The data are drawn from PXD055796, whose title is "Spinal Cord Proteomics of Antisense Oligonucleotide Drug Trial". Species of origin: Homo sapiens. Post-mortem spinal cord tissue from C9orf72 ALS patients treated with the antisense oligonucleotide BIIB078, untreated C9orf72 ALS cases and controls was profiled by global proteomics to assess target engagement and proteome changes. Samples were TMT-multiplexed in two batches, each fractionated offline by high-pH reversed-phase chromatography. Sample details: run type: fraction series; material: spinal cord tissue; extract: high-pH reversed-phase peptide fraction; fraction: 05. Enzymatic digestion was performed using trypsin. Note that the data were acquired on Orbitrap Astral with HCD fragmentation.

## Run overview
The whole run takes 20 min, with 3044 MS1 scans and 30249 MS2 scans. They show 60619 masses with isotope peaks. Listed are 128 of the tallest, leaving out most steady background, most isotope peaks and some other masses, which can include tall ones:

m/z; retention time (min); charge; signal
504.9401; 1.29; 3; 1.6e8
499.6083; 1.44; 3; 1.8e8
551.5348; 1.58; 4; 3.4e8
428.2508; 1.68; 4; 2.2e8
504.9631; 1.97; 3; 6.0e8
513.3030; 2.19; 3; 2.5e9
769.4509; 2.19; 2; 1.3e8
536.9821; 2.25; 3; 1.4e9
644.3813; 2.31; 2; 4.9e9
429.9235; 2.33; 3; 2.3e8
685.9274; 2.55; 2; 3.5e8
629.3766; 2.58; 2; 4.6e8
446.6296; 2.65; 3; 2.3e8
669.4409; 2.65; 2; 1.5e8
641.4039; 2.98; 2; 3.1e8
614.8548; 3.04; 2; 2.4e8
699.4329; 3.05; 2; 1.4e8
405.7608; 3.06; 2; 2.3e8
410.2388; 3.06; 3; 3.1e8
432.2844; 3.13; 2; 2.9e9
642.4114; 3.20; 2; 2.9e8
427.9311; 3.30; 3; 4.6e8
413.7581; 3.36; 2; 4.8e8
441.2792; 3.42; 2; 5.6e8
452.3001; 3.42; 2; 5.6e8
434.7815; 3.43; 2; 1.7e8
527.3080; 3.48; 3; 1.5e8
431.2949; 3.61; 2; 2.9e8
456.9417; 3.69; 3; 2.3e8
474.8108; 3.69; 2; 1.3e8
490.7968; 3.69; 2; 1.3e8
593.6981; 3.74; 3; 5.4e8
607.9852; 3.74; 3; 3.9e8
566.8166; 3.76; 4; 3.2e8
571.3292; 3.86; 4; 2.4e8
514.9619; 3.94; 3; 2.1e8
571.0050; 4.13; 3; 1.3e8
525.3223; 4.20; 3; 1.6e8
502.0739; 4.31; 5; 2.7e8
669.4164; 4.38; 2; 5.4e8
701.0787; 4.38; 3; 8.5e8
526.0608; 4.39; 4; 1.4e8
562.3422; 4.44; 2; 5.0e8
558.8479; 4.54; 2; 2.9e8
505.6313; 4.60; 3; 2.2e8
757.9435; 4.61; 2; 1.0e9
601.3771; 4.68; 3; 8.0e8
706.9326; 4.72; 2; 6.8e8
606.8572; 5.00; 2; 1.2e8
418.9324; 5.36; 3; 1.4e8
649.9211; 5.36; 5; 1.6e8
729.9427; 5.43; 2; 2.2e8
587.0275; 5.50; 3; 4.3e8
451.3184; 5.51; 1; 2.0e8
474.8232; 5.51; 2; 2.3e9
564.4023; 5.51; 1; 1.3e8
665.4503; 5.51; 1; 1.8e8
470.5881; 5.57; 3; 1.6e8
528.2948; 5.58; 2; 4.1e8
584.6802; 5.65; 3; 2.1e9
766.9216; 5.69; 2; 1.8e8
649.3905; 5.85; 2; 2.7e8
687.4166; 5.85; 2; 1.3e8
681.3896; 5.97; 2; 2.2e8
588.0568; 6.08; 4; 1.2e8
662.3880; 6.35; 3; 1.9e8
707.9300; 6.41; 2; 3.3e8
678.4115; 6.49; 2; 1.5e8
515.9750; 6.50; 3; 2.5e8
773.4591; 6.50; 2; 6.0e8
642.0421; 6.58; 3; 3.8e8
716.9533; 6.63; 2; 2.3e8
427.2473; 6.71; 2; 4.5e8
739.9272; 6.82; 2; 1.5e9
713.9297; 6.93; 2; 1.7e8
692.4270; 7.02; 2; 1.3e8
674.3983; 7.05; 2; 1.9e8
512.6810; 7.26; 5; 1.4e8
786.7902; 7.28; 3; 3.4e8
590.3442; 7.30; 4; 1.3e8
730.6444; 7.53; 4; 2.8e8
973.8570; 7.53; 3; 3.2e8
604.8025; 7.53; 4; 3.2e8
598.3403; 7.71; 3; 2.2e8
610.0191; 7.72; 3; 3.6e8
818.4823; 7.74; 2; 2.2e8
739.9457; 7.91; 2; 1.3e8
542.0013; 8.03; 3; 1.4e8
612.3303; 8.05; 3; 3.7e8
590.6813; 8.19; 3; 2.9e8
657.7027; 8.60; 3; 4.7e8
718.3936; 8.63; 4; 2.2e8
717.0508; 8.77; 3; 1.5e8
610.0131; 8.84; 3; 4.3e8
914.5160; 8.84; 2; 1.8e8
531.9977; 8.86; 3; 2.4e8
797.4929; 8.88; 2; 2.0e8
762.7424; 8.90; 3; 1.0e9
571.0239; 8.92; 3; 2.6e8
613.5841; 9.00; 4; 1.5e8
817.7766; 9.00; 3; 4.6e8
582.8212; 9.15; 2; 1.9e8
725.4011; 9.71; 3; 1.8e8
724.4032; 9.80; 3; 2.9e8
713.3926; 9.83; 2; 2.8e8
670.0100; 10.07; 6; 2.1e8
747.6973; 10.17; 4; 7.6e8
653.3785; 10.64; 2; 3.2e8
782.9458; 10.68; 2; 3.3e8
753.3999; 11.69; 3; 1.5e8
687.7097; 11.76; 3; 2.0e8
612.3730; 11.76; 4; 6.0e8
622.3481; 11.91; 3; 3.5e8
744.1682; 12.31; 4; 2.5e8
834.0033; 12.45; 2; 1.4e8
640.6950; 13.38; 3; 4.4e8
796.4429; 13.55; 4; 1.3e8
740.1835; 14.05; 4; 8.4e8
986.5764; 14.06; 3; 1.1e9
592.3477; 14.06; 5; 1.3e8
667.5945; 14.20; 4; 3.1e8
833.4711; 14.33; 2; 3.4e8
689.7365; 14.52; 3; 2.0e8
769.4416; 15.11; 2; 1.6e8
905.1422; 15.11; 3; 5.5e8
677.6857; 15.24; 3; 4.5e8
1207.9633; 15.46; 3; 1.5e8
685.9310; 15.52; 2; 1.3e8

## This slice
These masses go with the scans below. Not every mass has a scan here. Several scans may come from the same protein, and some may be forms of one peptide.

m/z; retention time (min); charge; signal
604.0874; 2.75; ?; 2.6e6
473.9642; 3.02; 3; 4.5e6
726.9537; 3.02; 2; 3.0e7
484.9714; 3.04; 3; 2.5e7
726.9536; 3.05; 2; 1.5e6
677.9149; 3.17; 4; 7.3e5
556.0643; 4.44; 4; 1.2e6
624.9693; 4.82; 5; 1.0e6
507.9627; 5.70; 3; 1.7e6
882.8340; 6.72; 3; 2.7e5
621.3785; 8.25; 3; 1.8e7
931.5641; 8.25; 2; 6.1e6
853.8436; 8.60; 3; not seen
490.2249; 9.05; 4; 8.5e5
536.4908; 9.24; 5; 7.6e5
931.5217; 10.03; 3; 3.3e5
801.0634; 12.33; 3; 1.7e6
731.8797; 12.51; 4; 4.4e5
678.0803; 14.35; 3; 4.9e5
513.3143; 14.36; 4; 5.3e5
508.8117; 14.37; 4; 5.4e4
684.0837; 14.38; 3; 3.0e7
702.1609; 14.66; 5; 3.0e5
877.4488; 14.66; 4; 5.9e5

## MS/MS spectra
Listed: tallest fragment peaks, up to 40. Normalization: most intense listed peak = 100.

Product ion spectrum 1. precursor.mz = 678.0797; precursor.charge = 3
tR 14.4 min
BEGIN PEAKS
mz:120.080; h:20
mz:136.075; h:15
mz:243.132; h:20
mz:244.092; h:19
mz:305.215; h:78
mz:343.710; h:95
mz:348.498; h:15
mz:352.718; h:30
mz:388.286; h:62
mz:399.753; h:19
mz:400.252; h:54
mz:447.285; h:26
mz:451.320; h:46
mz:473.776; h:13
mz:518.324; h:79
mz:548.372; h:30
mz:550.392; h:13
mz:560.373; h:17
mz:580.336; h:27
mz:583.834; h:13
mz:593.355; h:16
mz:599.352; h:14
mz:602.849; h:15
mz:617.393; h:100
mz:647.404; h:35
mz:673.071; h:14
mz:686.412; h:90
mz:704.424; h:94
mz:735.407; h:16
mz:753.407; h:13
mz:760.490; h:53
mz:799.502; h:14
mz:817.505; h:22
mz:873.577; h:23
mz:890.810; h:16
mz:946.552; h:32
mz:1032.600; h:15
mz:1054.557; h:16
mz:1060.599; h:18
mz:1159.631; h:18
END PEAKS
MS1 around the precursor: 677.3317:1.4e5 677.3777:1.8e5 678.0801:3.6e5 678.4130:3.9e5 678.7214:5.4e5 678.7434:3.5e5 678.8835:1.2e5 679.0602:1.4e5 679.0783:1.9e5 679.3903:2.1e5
Hits:
#1 (tmtpro)-AAAVSLENVLLD(-h2o)VK(tmtpro), 90%
Peak labels:
451.320,y1
550.392,y2
647.404,y3
760.490,y4
873.577,y5
447.285,b2
518.324,b3
617.393,b4
704.424,b5
817.505,b6
946.552,b7
1060.599,b8
599.352,y8-H2O++
686.412,b5-H2O
799.502,b6-H2O
1032.600,a8
243.132,internal-LE
244.092,internal-EN
305.215,tag ion

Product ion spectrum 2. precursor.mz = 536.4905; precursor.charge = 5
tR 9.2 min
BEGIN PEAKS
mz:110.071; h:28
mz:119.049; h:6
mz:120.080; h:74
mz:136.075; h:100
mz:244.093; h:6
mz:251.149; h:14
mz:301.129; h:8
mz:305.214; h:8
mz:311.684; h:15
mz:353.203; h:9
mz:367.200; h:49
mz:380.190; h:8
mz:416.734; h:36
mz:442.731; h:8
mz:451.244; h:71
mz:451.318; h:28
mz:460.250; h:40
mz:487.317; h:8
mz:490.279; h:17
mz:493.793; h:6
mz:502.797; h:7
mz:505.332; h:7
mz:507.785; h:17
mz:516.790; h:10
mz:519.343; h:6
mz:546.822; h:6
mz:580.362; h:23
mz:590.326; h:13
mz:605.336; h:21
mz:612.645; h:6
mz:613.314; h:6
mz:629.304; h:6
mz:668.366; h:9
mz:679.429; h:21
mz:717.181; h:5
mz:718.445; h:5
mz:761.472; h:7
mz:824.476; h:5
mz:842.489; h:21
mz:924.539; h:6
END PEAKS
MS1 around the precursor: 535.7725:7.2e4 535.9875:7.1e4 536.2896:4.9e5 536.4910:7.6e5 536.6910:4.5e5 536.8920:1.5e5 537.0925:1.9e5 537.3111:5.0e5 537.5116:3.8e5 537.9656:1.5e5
Hits:
#1 (tmtpro)-YHQVSLFYNELHYVEK(tmtpro) via the M+1 peak, 99%
Peak labels:
451.318,y1
580.362,y2
679.429,y3
842.489,y4
490.279,y5++
546.822,y6++
668.366,y8++
605.336,b2
367.200,b3++
416.734,b4++
460.250,b5++
516.790,b6++
590.326,b7++
612.645,b12+++
824.476,y4-H2O
451.244,b5-H2O++
507.785,b6-H2O++
244.093,internal-NE
251.149,internal-LH
301.129,internal-HY
380.190,internal-ELH
110.071,imm(H)
120.080,imm(F)
136.075,imm(Y)
305.214,tag ion

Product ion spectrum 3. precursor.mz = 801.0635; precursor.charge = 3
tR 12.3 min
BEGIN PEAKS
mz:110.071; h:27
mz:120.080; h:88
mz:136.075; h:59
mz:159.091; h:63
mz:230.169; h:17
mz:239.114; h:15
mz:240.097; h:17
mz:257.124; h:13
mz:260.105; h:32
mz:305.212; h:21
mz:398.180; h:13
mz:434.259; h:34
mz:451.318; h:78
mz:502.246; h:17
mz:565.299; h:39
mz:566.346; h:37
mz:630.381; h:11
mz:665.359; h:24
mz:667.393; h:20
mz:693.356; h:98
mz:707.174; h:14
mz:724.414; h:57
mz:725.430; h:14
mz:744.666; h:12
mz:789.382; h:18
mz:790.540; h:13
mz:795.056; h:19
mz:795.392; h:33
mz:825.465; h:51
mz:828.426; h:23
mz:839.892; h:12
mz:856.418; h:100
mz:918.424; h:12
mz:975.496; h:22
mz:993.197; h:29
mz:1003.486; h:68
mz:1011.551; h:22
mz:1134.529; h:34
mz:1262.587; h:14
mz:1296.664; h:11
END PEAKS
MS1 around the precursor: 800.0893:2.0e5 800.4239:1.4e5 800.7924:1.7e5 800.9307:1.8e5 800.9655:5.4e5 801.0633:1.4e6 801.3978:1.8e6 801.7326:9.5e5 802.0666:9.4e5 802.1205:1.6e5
Hits:
#1 (tmtpro)-EMQYFMQQWTGTN(deam)K(tmtpro), 99%
Peak labels:
451.318,y1
566.346,y2
667.393,y3
724.414,y4
825.465,y5
1011.551,y6
434.259,b1
565.299,b2
693.356,b3
856.418,b4
1003.486,b5
1134.529,b6
1262.587,b7
665.359,a3
828.426,a4
975.496,a5
795.056,precursor-H2O+++
795.392,precursor-NH3+++
257.124,internal-QQ
260.105,internal-MQ
120.080,imm(F)
136.075,imm(Y)
159.091,imm(W)
305.212,tag ion

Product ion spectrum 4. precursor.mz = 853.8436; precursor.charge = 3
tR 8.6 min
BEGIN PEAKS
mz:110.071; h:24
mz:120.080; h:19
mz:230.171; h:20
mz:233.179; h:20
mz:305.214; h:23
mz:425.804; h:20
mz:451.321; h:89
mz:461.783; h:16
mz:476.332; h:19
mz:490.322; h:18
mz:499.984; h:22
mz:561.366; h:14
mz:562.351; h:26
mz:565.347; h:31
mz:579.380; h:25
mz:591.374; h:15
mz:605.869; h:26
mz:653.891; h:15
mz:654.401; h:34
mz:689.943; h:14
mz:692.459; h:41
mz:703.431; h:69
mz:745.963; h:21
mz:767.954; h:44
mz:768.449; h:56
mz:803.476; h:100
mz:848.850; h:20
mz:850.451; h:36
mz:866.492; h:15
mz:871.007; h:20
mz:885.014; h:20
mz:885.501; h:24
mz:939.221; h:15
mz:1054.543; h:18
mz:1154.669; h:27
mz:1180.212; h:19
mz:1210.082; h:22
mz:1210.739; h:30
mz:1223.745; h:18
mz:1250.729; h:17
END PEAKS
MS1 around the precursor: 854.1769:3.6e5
Hits:
#1 (tmtpro)-LK(tmtpro)ETEPVEAYVIQK(tmtpro), 99%
Peak labels:
451.321,y1
579.380,y2
692.459,y3
1154.669,y7
425.804,b2++
490.322,b3++
653.891,b6++
703.431,b7++
767.954,b8++
803.476,b9++
885.014,b10++
561.366,y2-H2O
562.351,y2-NH3
305.214,tag ion
768.449,b8++ 13C

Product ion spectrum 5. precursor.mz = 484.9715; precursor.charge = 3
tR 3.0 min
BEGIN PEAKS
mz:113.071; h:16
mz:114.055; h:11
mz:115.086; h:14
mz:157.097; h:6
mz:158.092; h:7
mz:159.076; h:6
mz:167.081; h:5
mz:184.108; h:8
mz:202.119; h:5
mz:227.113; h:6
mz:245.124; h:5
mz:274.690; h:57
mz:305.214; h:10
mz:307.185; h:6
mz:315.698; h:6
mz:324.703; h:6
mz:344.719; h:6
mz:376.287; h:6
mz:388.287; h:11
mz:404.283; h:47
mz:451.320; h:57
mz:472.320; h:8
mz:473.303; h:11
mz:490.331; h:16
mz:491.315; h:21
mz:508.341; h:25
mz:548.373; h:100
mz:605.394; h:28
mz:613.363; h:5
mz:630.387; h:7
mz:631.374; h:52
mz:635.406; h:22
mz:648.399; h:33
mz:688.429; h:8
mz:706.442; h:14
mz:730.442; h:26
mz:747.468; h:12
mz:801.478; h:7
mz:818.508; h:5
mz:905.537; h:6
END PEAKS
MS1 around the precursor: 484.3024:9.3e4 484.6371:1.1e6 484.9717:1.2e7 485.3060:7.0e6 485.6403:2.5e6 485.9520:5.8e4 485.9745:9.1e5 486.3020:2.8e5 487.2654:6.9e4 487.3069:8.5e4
Hits:
#1 (tmtpro)-VSR(cit)VASPK(tmtpro), 90%
Peak labels:
451.320,y1
548.373,y2
274.690,y2++
635.406,y3
706.442,y4
404.283,b1
491.315,b2
648.399,b3
324.703,b3++
747.468,b4
818.508,b5
905.537,b6
688.429,y4-H2O
344.719,y4-H2O++
473.303,b2-H2O
630.387,b3-H2O
631.374,b3-NH3
315.698,b3-H2O++
730.442,b4-NH3
801.478,b5-NH3
376.287,a1
159.076,internal-AS
227.113,internal-SR(cit)-H2O
245.124,internal-SR(cit)
305.214,tag ion

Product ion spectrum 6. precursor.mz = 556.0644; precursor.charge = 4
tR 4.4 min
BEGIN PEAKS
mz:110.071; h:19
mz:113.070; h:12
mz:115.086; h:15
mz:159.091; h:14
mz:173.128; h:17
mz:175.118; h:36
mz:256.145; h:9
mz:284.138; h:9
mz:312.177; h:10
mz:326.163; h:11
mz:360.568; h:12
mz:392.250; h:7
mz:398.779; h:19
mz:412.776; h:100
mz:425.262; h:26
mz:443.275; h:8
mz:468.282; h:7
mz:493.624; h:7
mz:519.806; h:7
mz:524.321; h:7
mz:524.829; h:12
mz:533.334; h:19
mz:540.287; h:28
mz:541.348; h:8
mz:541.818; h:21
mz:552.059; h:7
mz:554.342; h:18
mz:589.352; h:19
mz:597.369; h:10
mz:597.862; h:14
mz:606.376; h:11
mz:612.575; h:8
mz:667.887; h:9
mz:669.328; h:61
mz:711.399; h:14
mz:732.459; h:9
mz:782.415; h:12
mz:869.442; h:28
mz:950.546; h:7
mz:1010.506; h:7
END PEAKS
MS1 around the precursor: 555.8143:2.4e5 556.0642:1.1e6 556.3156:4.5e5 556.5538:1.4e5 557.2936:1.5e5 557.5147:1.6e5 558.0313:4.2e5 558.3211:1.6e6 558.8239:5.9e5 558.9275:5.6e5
Hits:
#1 (tmtpro)-SK(tmtpro)PWSRSIEDLHR via the M+2 peak, 90%
Peak labels:
175.118,y1
312.177,y2
425.262,y3
540.287,y4
669.328,y5
782.415,y6
869.442,y7
392.250,b1
412.776,b2++
554.342,b4++
597.862,b5++
326.163,y5-H2O++
589.352,b5-NH3++
256.145,internal-PW-CO
284.138,internal-PW
110.071,imm(H)
159.091,imm(W)

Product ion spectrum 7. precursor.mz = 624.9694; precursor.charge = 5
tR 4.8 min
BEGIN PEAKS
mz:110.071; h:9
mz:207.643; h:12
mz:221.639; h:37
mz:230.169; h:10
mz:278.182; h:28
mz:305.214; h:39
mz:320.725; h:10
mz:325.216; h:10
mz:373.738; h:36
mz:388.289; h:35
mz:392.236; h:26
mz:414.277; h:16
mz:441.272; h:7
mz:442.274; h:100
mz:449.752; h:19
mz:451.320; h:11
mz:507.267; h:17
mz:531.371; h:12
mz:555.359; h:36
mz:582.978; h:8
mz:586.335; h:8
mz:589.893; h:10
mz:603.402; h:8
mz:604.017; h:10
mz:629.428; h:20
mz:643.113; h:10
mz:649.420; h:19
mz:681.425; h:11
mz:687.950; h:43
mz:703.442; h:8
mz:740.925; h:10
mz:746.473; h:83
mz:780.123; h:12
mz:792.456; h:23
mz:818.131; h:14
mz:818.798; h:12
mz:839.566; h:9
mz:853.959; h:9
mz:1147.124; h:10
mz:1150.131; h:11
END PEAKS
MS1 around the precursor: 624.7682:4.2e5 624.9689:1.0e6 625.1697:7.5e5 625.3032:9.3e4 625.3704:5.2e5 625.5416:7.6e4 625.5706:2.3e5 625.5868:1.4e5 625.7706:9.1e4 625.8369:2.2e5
Hits:
#1 (tmtpro)-HLLDDN(deam)GQDK(tmtpro)PVK(tmtpro)PPTK(tmtpro) via the M+1 peak, 90%
Peak labels:
451.320,y1
649.420,y3
325.216,y3++
746.473,y4
373.738,y4++
589.893,y5++
687.950,y7++
818.131,y14+++
442.274,b1
221.639,b1++
555.359,b2
278.182,b2++
392.236,b4++
449.752,b5++
507.267,b6++
414.277,a1
629.428,internal-K(tmtpro)PV
110.071,imm(H)
305.214,tag ion

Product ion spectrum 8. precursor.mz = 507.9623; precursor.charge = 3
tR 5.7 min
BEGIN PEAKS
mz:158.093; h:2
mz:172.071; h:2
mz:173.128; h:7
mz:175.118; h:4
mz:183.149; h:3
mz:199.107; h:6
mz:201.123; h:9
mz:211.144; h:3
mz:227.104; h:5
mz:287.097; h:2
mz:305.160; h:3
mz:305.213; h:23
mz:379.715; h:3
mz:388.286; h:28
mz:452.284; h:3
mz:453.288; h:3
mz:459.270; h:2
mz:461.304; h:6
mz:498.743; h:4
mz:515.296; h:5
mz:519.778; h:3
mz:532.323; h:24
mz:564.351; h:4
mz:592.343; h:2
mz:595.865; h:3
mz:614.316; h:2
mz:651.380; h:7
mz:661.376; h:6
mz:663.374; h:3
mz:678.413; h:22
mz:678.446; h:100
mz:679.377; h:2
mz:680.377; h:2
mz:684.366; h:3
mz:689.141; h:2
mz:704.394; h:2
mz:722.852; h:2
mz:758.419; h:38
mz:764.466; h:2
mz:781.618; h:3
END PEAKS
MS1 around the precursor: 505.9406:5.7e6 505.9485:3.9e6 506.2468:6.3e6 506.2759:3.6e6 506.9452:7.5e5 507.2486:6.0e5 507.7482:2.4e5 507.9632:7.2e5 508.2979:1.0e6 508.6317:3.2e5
Hits:
#1 LSMK(tmtpro)PEPLFR, 99%
Peak labels:
175.118,y1
532.323,y4
661.376,y5
758.419,y6
379.715,y6++
595.865,y7++
201.123,b2
764.466,b4
158.093,y1-NH3
305.160,y2-NH3
515.296,y4-NH3
592.343,b8-NH3++
173.128,a2
651.380,internal-SMK(tmtpro)
305.213,tag ion

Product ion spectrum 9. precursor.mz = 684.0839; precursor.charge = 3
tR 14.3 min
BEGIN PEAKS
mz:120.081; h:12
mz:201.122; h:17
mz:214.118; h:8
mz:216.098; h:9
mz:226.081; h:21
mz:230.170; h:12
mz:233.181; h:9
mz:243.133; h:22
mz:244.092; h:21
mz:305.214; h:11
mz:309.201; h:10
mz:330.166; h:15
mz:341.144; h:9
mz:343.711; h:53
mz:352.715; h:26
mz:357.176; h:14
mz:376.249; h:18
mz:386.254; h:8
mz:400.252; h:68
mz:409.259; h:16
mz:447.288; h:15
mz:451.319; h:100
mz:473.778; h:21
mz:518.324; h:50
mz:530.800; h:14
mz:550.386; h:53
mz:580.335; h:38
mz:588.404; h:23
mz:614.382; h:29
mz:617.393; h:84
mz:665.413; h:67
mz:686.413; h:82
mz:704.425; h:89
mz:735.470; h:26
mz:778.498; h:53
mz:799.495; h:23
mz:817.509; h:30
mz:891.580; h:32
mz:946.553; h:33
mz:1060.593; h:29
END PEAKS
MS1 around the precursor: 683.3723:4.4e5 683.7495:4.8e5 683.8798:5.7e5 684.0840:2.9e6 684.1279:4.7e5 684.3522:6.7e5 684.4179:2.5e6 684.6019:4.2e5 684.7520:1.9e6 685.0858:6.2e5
Relative to scan 1, the neutral mass is about 18.01 Da heavier. The peaks in common include that scan's b3, b4, b5, b6, b7, b8, y1 and y2. Moved by the same mass: scan 1's y3 to 665.413, y4 to 778.498, y5 to 891.580.
Hits:
#1 (tmtpro)-AAAVSLENVLLDVK(tmtpro), 99%
Peak labels:
451.319,y1
550.386,y2
665.413,y3
778.498,y4
891.580,y5
376.249,b1
447.288,b2
518.324,b3
617.393,b4
704.425,b5
817.509,b6
946.553,b7
1060.593,b8
686.413,b5-H2O
799.495,b6-H2O
201.122,internal-SL
214.118,internal-NV
216.098,internal-EN-CO
226.081,internal-EN-H2O
243.133,internal-LE
244.092,internal-EN
330.166,internal-SLE
357.176,internal-LEN
305.214,tag ion

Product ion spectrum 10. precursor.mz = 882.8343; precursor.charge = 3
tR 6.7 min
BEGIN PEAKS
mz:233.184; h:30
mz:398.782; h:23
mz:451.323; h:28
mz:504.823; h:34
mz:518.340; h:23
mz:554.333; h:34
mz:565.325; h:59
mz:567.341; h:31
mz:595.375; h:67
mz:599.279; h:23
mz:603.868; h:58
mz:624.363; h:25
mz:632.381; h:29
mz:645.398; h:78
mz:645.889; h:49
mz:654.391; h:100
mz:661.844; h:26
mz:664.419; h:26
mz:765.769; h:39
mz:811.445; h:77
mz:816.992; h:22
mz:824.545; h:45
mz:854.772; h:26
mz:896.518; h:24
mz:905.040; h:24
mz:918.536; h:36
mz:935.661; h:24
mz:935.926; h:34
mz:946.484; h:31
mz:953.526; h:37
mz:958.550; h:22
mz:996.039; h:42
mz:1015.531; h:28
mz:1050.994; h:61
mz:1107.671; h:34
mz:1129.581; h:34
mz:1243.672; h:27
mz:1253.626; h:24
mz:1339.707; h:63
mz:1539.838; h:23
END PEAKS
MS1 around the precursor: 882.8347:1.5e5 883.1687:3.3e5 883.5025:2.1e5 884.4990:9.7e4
Hits:
#1 (tmtpro)-SK(tmtpro)PADVTPLNGFSEGSK(tmtpro), 99%
Peak labels:
451.323,y1
595.375,y3
811.445,y5
1015.531,y7
1129.581,y8
1339.707,y10
1539.838,y12
824.545,b2
1107.671,b5
554.333,b5++
603.868,b6++
654.391,b7++
918.536,b12++
661.844,y10-NH3++
645.398,b7-H2O++
645.889,b7-NH3++
953.526,b13-NH3++

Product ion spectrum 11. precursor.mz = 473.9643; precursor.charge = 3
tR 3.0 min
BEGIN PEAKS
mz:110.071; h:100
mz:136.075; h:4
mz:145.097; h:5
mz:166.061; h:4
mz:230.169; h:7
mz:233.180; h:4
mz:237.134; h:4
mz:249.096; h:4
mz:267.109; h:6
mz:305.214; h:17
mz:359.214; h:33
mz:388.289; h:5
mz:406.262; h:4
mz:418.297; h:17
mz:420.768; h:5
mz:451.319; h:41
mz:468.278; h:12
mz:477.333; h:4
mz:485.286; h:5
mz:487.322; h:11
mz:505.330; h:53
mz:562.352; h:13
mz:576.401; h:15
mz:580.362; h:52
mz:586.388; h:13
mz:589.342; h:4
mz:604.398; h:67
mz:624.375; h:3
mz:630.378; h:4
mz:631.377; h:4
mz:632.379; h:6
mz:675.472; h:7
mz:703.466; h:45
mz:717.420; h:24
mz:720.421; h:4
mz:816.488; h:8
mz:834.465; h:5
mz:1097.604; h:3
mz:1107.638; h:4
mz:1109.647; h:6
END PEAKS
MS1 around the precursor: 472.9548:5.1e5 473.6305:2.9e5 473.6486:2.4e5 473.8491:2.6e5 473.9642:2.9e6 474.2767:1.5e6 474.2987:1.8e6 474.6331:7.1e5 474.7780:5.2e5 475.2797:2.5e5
Hits:
#1 (tmtpro)-LSVVHEK(tmtpro), 99%
Peak labels:
451.319,y1
580.362,y2
717.420,y3
359.214,y3++
816.488,y4
418.297,b1
505.330,b2
604.398,b3
703.466,b4
420.768,b5++
485.286,b6++
562.352,y2-H2O
487.322,b2-H2O
586.388,b3-H2O
477.333,a2
576.401,a3
675.472,a4
237.134,internal-VH
249.096,internal-HE-H2O
267.109,internal-HE
110.071,imm(H)
305.214,tag ion

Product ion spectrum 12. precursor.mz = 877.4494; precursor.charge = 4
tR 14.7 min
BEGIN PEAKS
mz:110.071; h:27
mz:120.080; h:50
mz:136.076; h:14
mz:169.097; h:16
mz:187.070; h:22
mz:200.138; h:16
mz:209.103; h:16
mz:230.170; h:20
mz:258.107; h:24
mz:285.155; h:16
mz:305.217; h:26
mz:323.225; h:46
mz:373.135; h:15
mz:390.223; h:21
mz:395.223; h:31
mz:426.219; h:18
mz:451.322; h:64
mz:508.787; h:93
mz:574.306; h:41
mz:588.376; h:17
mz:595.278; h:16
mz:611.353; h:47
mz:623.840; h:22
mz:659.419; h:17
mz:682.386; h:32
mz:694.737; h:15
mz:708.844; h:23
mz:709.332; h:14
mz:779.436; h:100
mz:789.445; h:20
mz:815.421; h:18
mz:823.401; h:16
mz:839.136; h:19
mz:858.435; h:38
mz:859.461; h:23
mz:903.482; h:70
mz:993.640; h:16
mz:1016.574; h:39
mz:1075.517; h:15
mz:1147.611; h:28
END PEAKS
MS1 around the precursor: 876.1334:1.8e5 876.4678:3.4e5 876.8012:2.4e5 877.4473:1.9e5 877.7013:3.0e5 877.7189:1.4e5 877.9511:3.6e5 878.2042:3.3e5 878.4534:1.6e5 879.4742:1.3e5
Hits:
#1 (tmtpro)-QQDLNIMVLASSSTVVMQDESFPAC(cam)K(tmtpro), 90%
Peak labels:
451.322,y1
611.353,y2
682.386,y3
779.436,y4
390.223,y4++
789.445,b4
903.482,b5
1016.574,b6
1147.611,b7
373.135,internal-QDE
120.080,imm(F)
305.217,tag ion

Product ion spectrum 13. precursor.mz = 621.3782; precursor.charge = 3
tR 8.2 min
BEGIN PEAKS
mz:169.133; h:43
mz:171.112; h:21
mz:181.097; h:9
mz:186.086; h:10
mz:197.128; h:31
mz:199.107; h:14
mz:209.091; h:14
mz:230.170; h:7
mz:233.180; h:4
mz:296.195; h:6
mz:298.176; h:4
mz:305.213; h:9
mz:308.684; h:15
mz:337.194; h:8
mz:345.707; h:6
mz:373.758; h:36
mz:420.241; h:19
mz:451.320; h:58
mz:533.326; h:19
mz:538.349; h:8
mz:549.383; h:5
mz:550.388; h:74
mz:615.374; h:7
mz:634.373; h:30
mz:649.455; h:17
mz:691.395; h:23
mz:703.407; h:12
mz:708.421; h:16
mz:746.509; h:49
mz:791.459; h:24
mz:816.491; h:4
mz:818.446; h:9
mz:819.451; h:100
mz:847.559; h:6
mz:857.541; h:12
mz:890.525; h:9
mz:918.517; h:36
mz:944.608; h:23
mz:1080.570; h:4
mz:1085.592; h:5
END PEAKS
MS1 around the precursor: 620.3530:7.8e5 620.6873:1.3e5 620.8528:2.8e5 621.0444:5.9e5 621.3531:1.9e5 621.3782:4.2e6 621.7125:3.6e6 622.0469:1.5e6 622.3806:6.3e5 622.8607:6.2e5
Hits:
#1 (tmtpro)-DLTGQVPTPVVK(tmtpro), 99%
Peak labels:
451.320,y1
550.388,y2
649.455,y3
746.509,y4
373.758,y4++
847.559,y5
944.608,y6
420.241,b1
533.326,b2
634.373,b3
691.395,b4
819.451,b5
918.517,b6
791.459,a5
890.525,a6
615.374,precursor-H2O+++
169.133,internal-VP-CO
171.112,internal-PT-CO
181.097,internal-PT-H2O
186.086,internal-GQ
197.128,internal-VP
199.107,internal-PT
296.195,internal-PVV
298.176,internal-VPT
305.213,tag ion

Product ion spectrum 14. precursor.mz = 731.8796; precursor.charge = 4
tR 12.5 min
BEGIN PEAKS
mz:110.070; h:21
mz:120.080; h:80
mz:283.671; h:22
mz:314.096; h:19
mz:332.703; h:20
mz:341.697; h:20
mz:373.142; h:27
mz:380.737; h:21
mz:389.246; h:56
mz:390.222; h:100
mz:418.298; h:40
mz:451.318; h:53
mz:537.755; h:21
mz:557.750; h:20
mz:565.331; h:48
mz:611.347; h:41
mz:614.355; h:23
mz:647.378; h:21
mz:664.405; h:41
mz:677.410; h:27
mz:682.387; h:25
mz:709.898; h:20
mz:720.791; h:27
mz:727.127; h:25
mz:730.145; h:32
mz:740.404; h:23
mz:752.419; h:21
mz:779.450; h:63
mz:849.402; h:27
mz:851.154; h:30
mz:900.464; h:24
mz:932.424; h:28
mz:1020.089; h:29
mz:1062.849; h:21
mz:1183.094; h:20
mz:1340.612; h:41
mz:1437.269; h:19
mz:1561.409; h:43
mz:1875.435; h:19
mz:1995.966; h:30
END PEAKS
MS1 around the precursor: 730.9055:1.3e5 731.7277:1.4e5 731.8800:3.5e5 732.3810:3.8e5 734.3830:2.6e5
Relative to scan 12, this peptide measures about 582.28 Da lighter. The peaks in common include that scan's y1, y2, y3, y4 and y4++. Moved by the same mass: scan 12's b7 to 565.331 (b2 here).
Hits:
#1 (tmtpro)-IM(ox)VLASSSTVVMQDESFPAC(cam)K(tmtpro), 90%
Peak labels:
451.318,y1
611.347,y2
682.387,y3
341.697,y3++
779.450,y4
390.222,y4++
418.298,b1
565.331,b2
664.405,b3
849.402,y12-NH3++
120.080,imm(F)

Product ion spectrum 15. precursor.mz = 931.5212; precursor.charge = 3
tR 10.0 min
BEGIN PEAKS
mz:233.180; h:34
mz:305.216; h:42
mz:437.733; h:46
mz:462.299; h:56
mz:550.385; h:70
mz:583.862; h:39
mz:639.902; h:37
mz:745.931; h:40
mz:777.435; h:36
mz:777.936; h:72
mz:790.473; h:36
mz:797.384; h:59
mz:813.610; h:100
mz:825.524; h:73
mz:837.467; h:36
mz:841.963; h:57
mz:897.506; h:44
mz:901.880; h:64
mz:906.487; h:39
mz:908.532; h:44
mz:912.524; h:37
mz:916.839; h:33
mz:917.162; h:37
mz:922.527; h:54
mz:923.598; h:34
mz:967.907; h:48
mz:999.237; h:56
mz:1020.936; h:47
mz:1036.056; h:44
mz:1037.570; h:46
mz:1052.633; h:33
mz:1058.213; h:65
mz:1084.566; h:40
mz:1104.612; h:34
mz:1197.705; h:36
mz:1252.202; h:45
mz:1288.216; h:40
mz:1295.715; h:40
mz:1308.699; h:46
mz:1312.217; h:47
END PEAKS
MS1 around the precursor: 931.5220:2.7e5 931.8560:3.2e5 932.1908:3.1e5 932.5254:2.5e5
Hits:
#1 (tmtpro)-K(tmtpro)WELIC(cam)DQ(deam)ERFQVK(tmtpro), 35%
#2 (tmtpro)-K(tmtpro)WELIC(cam)DQERFQ(deam)VK(tmtpro), 10%
#3 anything else, 55%
Peak labels for the leading candidate:
550.385,y2
825.524,y4
923.598,b2
462.299,b2++
1052.633,b3
639.902,b5++
777.435,b7++
841.963,b8++
906.487,b9++
305.216,tag ion

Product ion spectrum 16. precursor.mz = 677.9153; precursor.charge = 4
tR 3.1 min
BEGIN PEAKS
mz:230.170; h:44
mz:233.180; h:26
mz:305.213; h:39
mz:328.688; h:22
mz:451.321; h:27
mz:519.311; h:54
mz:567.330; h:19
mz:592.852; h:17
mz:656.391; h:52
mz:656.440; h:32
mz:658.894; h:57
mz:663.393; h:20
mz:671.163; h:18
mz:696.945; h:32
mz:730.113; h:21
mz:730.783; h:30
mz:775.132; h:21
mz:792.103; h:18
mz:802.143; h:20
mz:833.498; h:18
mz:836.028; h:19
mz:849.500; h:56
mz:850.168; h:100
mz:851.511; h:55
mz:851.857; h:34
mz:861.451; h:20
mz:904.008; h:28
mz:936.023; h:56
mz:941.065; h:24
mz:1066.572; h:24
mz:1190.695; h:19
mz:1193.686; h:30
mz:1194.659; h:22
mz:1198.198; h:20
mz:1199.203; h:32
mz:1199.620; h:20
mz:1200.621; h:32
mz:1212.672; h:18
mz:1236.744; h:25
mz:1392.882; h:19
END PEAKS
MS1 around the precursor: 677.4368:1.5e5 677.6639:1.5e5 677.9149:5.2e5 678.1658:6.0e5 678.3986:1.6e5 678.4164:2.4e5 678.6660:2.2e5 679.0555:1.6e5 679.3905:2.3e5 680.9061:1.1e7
Hits:
#1 (tmtpro)-VN(deam)HVEK(tmtpro)PPK(tmtpro)VESK(tmtpro), 35%
#2 anything else, 65%
Peak labels:
451.321,y1
1392.882,y7
696.945,y7++
730.783,y11+++
519.311,b2
328.688,b3++
658.894,b6++
305.213,tag ion

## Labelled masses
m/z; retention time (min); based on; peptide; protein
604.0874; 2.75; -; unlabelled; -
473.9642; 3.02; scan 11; (tmtpro)-LSVVHEK(tmtpro); CAST
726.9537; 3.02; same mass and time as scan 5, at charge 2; (tmtpro)-VSR(cit)VASPK(tmtpro); MAP1B
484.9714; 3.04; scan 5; (tmtpro)-VSR(cit)VASPK(tmtpro); MAP1B
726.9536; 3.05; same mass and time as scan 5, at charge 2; (tmtpro)-VSR(cit)VASPK(tmtpro); MAP1B
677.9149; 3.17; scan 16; (tmtpro)-VN(deam)HVEK(tmtpro)PPK(tmtpro)VESK(tmtpro) (only a guess); MAP1B, if the peptide is right
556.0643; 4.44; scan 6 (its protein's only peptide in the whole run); (tmtpro)-SK(tmtpro)PWSRSIEDLHR via the M+2 peak; FMNL2 (rests on one peptide)
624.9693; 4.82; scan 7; (tmtpro)-HLLDDN(deam)GQDK(tmtpro)PVK(tmtpro)PPTK(tmtpro) via the M+1 peak; CAST
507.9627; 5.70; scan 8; LSMK(tmtpro)PEPLFR; MAP1B
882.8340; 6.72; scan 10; (tmtpro)-SK(tmtpro)PADVTPLNGFSEGSK(tmtpro); MAP1B
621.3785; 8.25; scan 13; (tmtpro)-DLTGQVPTPVVK(tmtpro); MAP1B
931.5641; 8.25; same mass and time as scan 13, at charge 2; (tmtpro)-DLTGQVPTPVVK(tmtpro); MAP1B
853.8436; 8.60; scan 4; (tmtpro)-LK(tmtpro)ETEPVEAYVIQK(tmtpro); MAP1B
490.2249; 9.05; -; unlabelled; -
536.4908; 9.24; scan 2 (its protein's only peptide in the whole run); (tmtpro)-YHQVSLFYNELHYVEK(tmtpro) via the M+1 peak; FMNL2 (rests on one peptide)
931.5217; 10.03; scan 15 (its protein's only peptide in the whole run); (tmtpro)-K(tmtpro)WELIC(cam)DQ(deam)ERFQVK(tmtpro) (only a guess); FMNL2 (or a close relative), if the peptide is right (rests on one peptide)
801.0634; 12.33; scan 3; (tmtpro)-EMQYFMQQWTGTN(deam)K(tmtpro); MAP1B
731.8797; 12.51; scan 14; (tmtpro)-IM(ox)VLASSSTVVMQDESFPAC(cam)K(tmtpro); MAP1B
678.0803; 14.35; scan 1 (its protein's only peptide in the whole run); (tmtpro)-AAAVSLENVLLD(-h2o)VK(tmtpro); FMNL2 (or a close relative) (rests on one peptide)
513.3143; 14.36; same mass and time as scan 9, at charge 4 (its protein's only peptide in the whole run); (tmtpro)-AAAVSLENVLLDVK(tmtpro); FMNL2 (or a close relative) (rests on one peptide)
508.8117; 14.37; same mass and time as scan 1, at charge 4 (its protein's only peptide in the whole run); (tmtpro)-AAAVSLENVLLD(-h2o)VK(tmtpro); FMNL2 (or a close relative) (rests on one peptide)
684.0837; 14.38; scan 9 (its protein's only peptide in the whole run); (tmtpro)-AAAVSLENVLLDVK(tmtpro); FMNL2 (or a close relative) (rests on one peptide)
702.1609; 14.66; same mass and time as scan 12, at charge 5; (tmtpro)-QQDLNIMVLASSSTVVMQDESFPAC(cam)K(tmtpro); MAP1B
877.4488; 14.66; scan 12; (tmtpro)-QQDLNIMVLASSSTVVMQDESFPAC(cam)K(tmtpro); MAP1B

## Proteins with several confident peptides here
- Scans 1, 2, 6 and 9: 3 peptides of Formin-like protein 2 (FMNL2, Q96PY5). These scans cover residues 165-177 and 875-904 of its 1086 residues. 1 of the peptides could also come from a close relative. Scan 15 may belong here too.
- Scans 3, 4, 5, 8, 10, 12, 13 and 14: 8 peptides of Microtubule-associated protein 1B (MAP1B, P46821). These scans cover residues 391-400, 433-446, 520-531, 867-880, 1175-1191, 2284-2291 and 2440-2465 of its 2468 residues. Scan 16 may belong here too.
- Scans 7 and 11: 2 peptides of Calpastatin (CAST, P20810). These scans cover residues 44-50 and 620-636 of its 708 residues.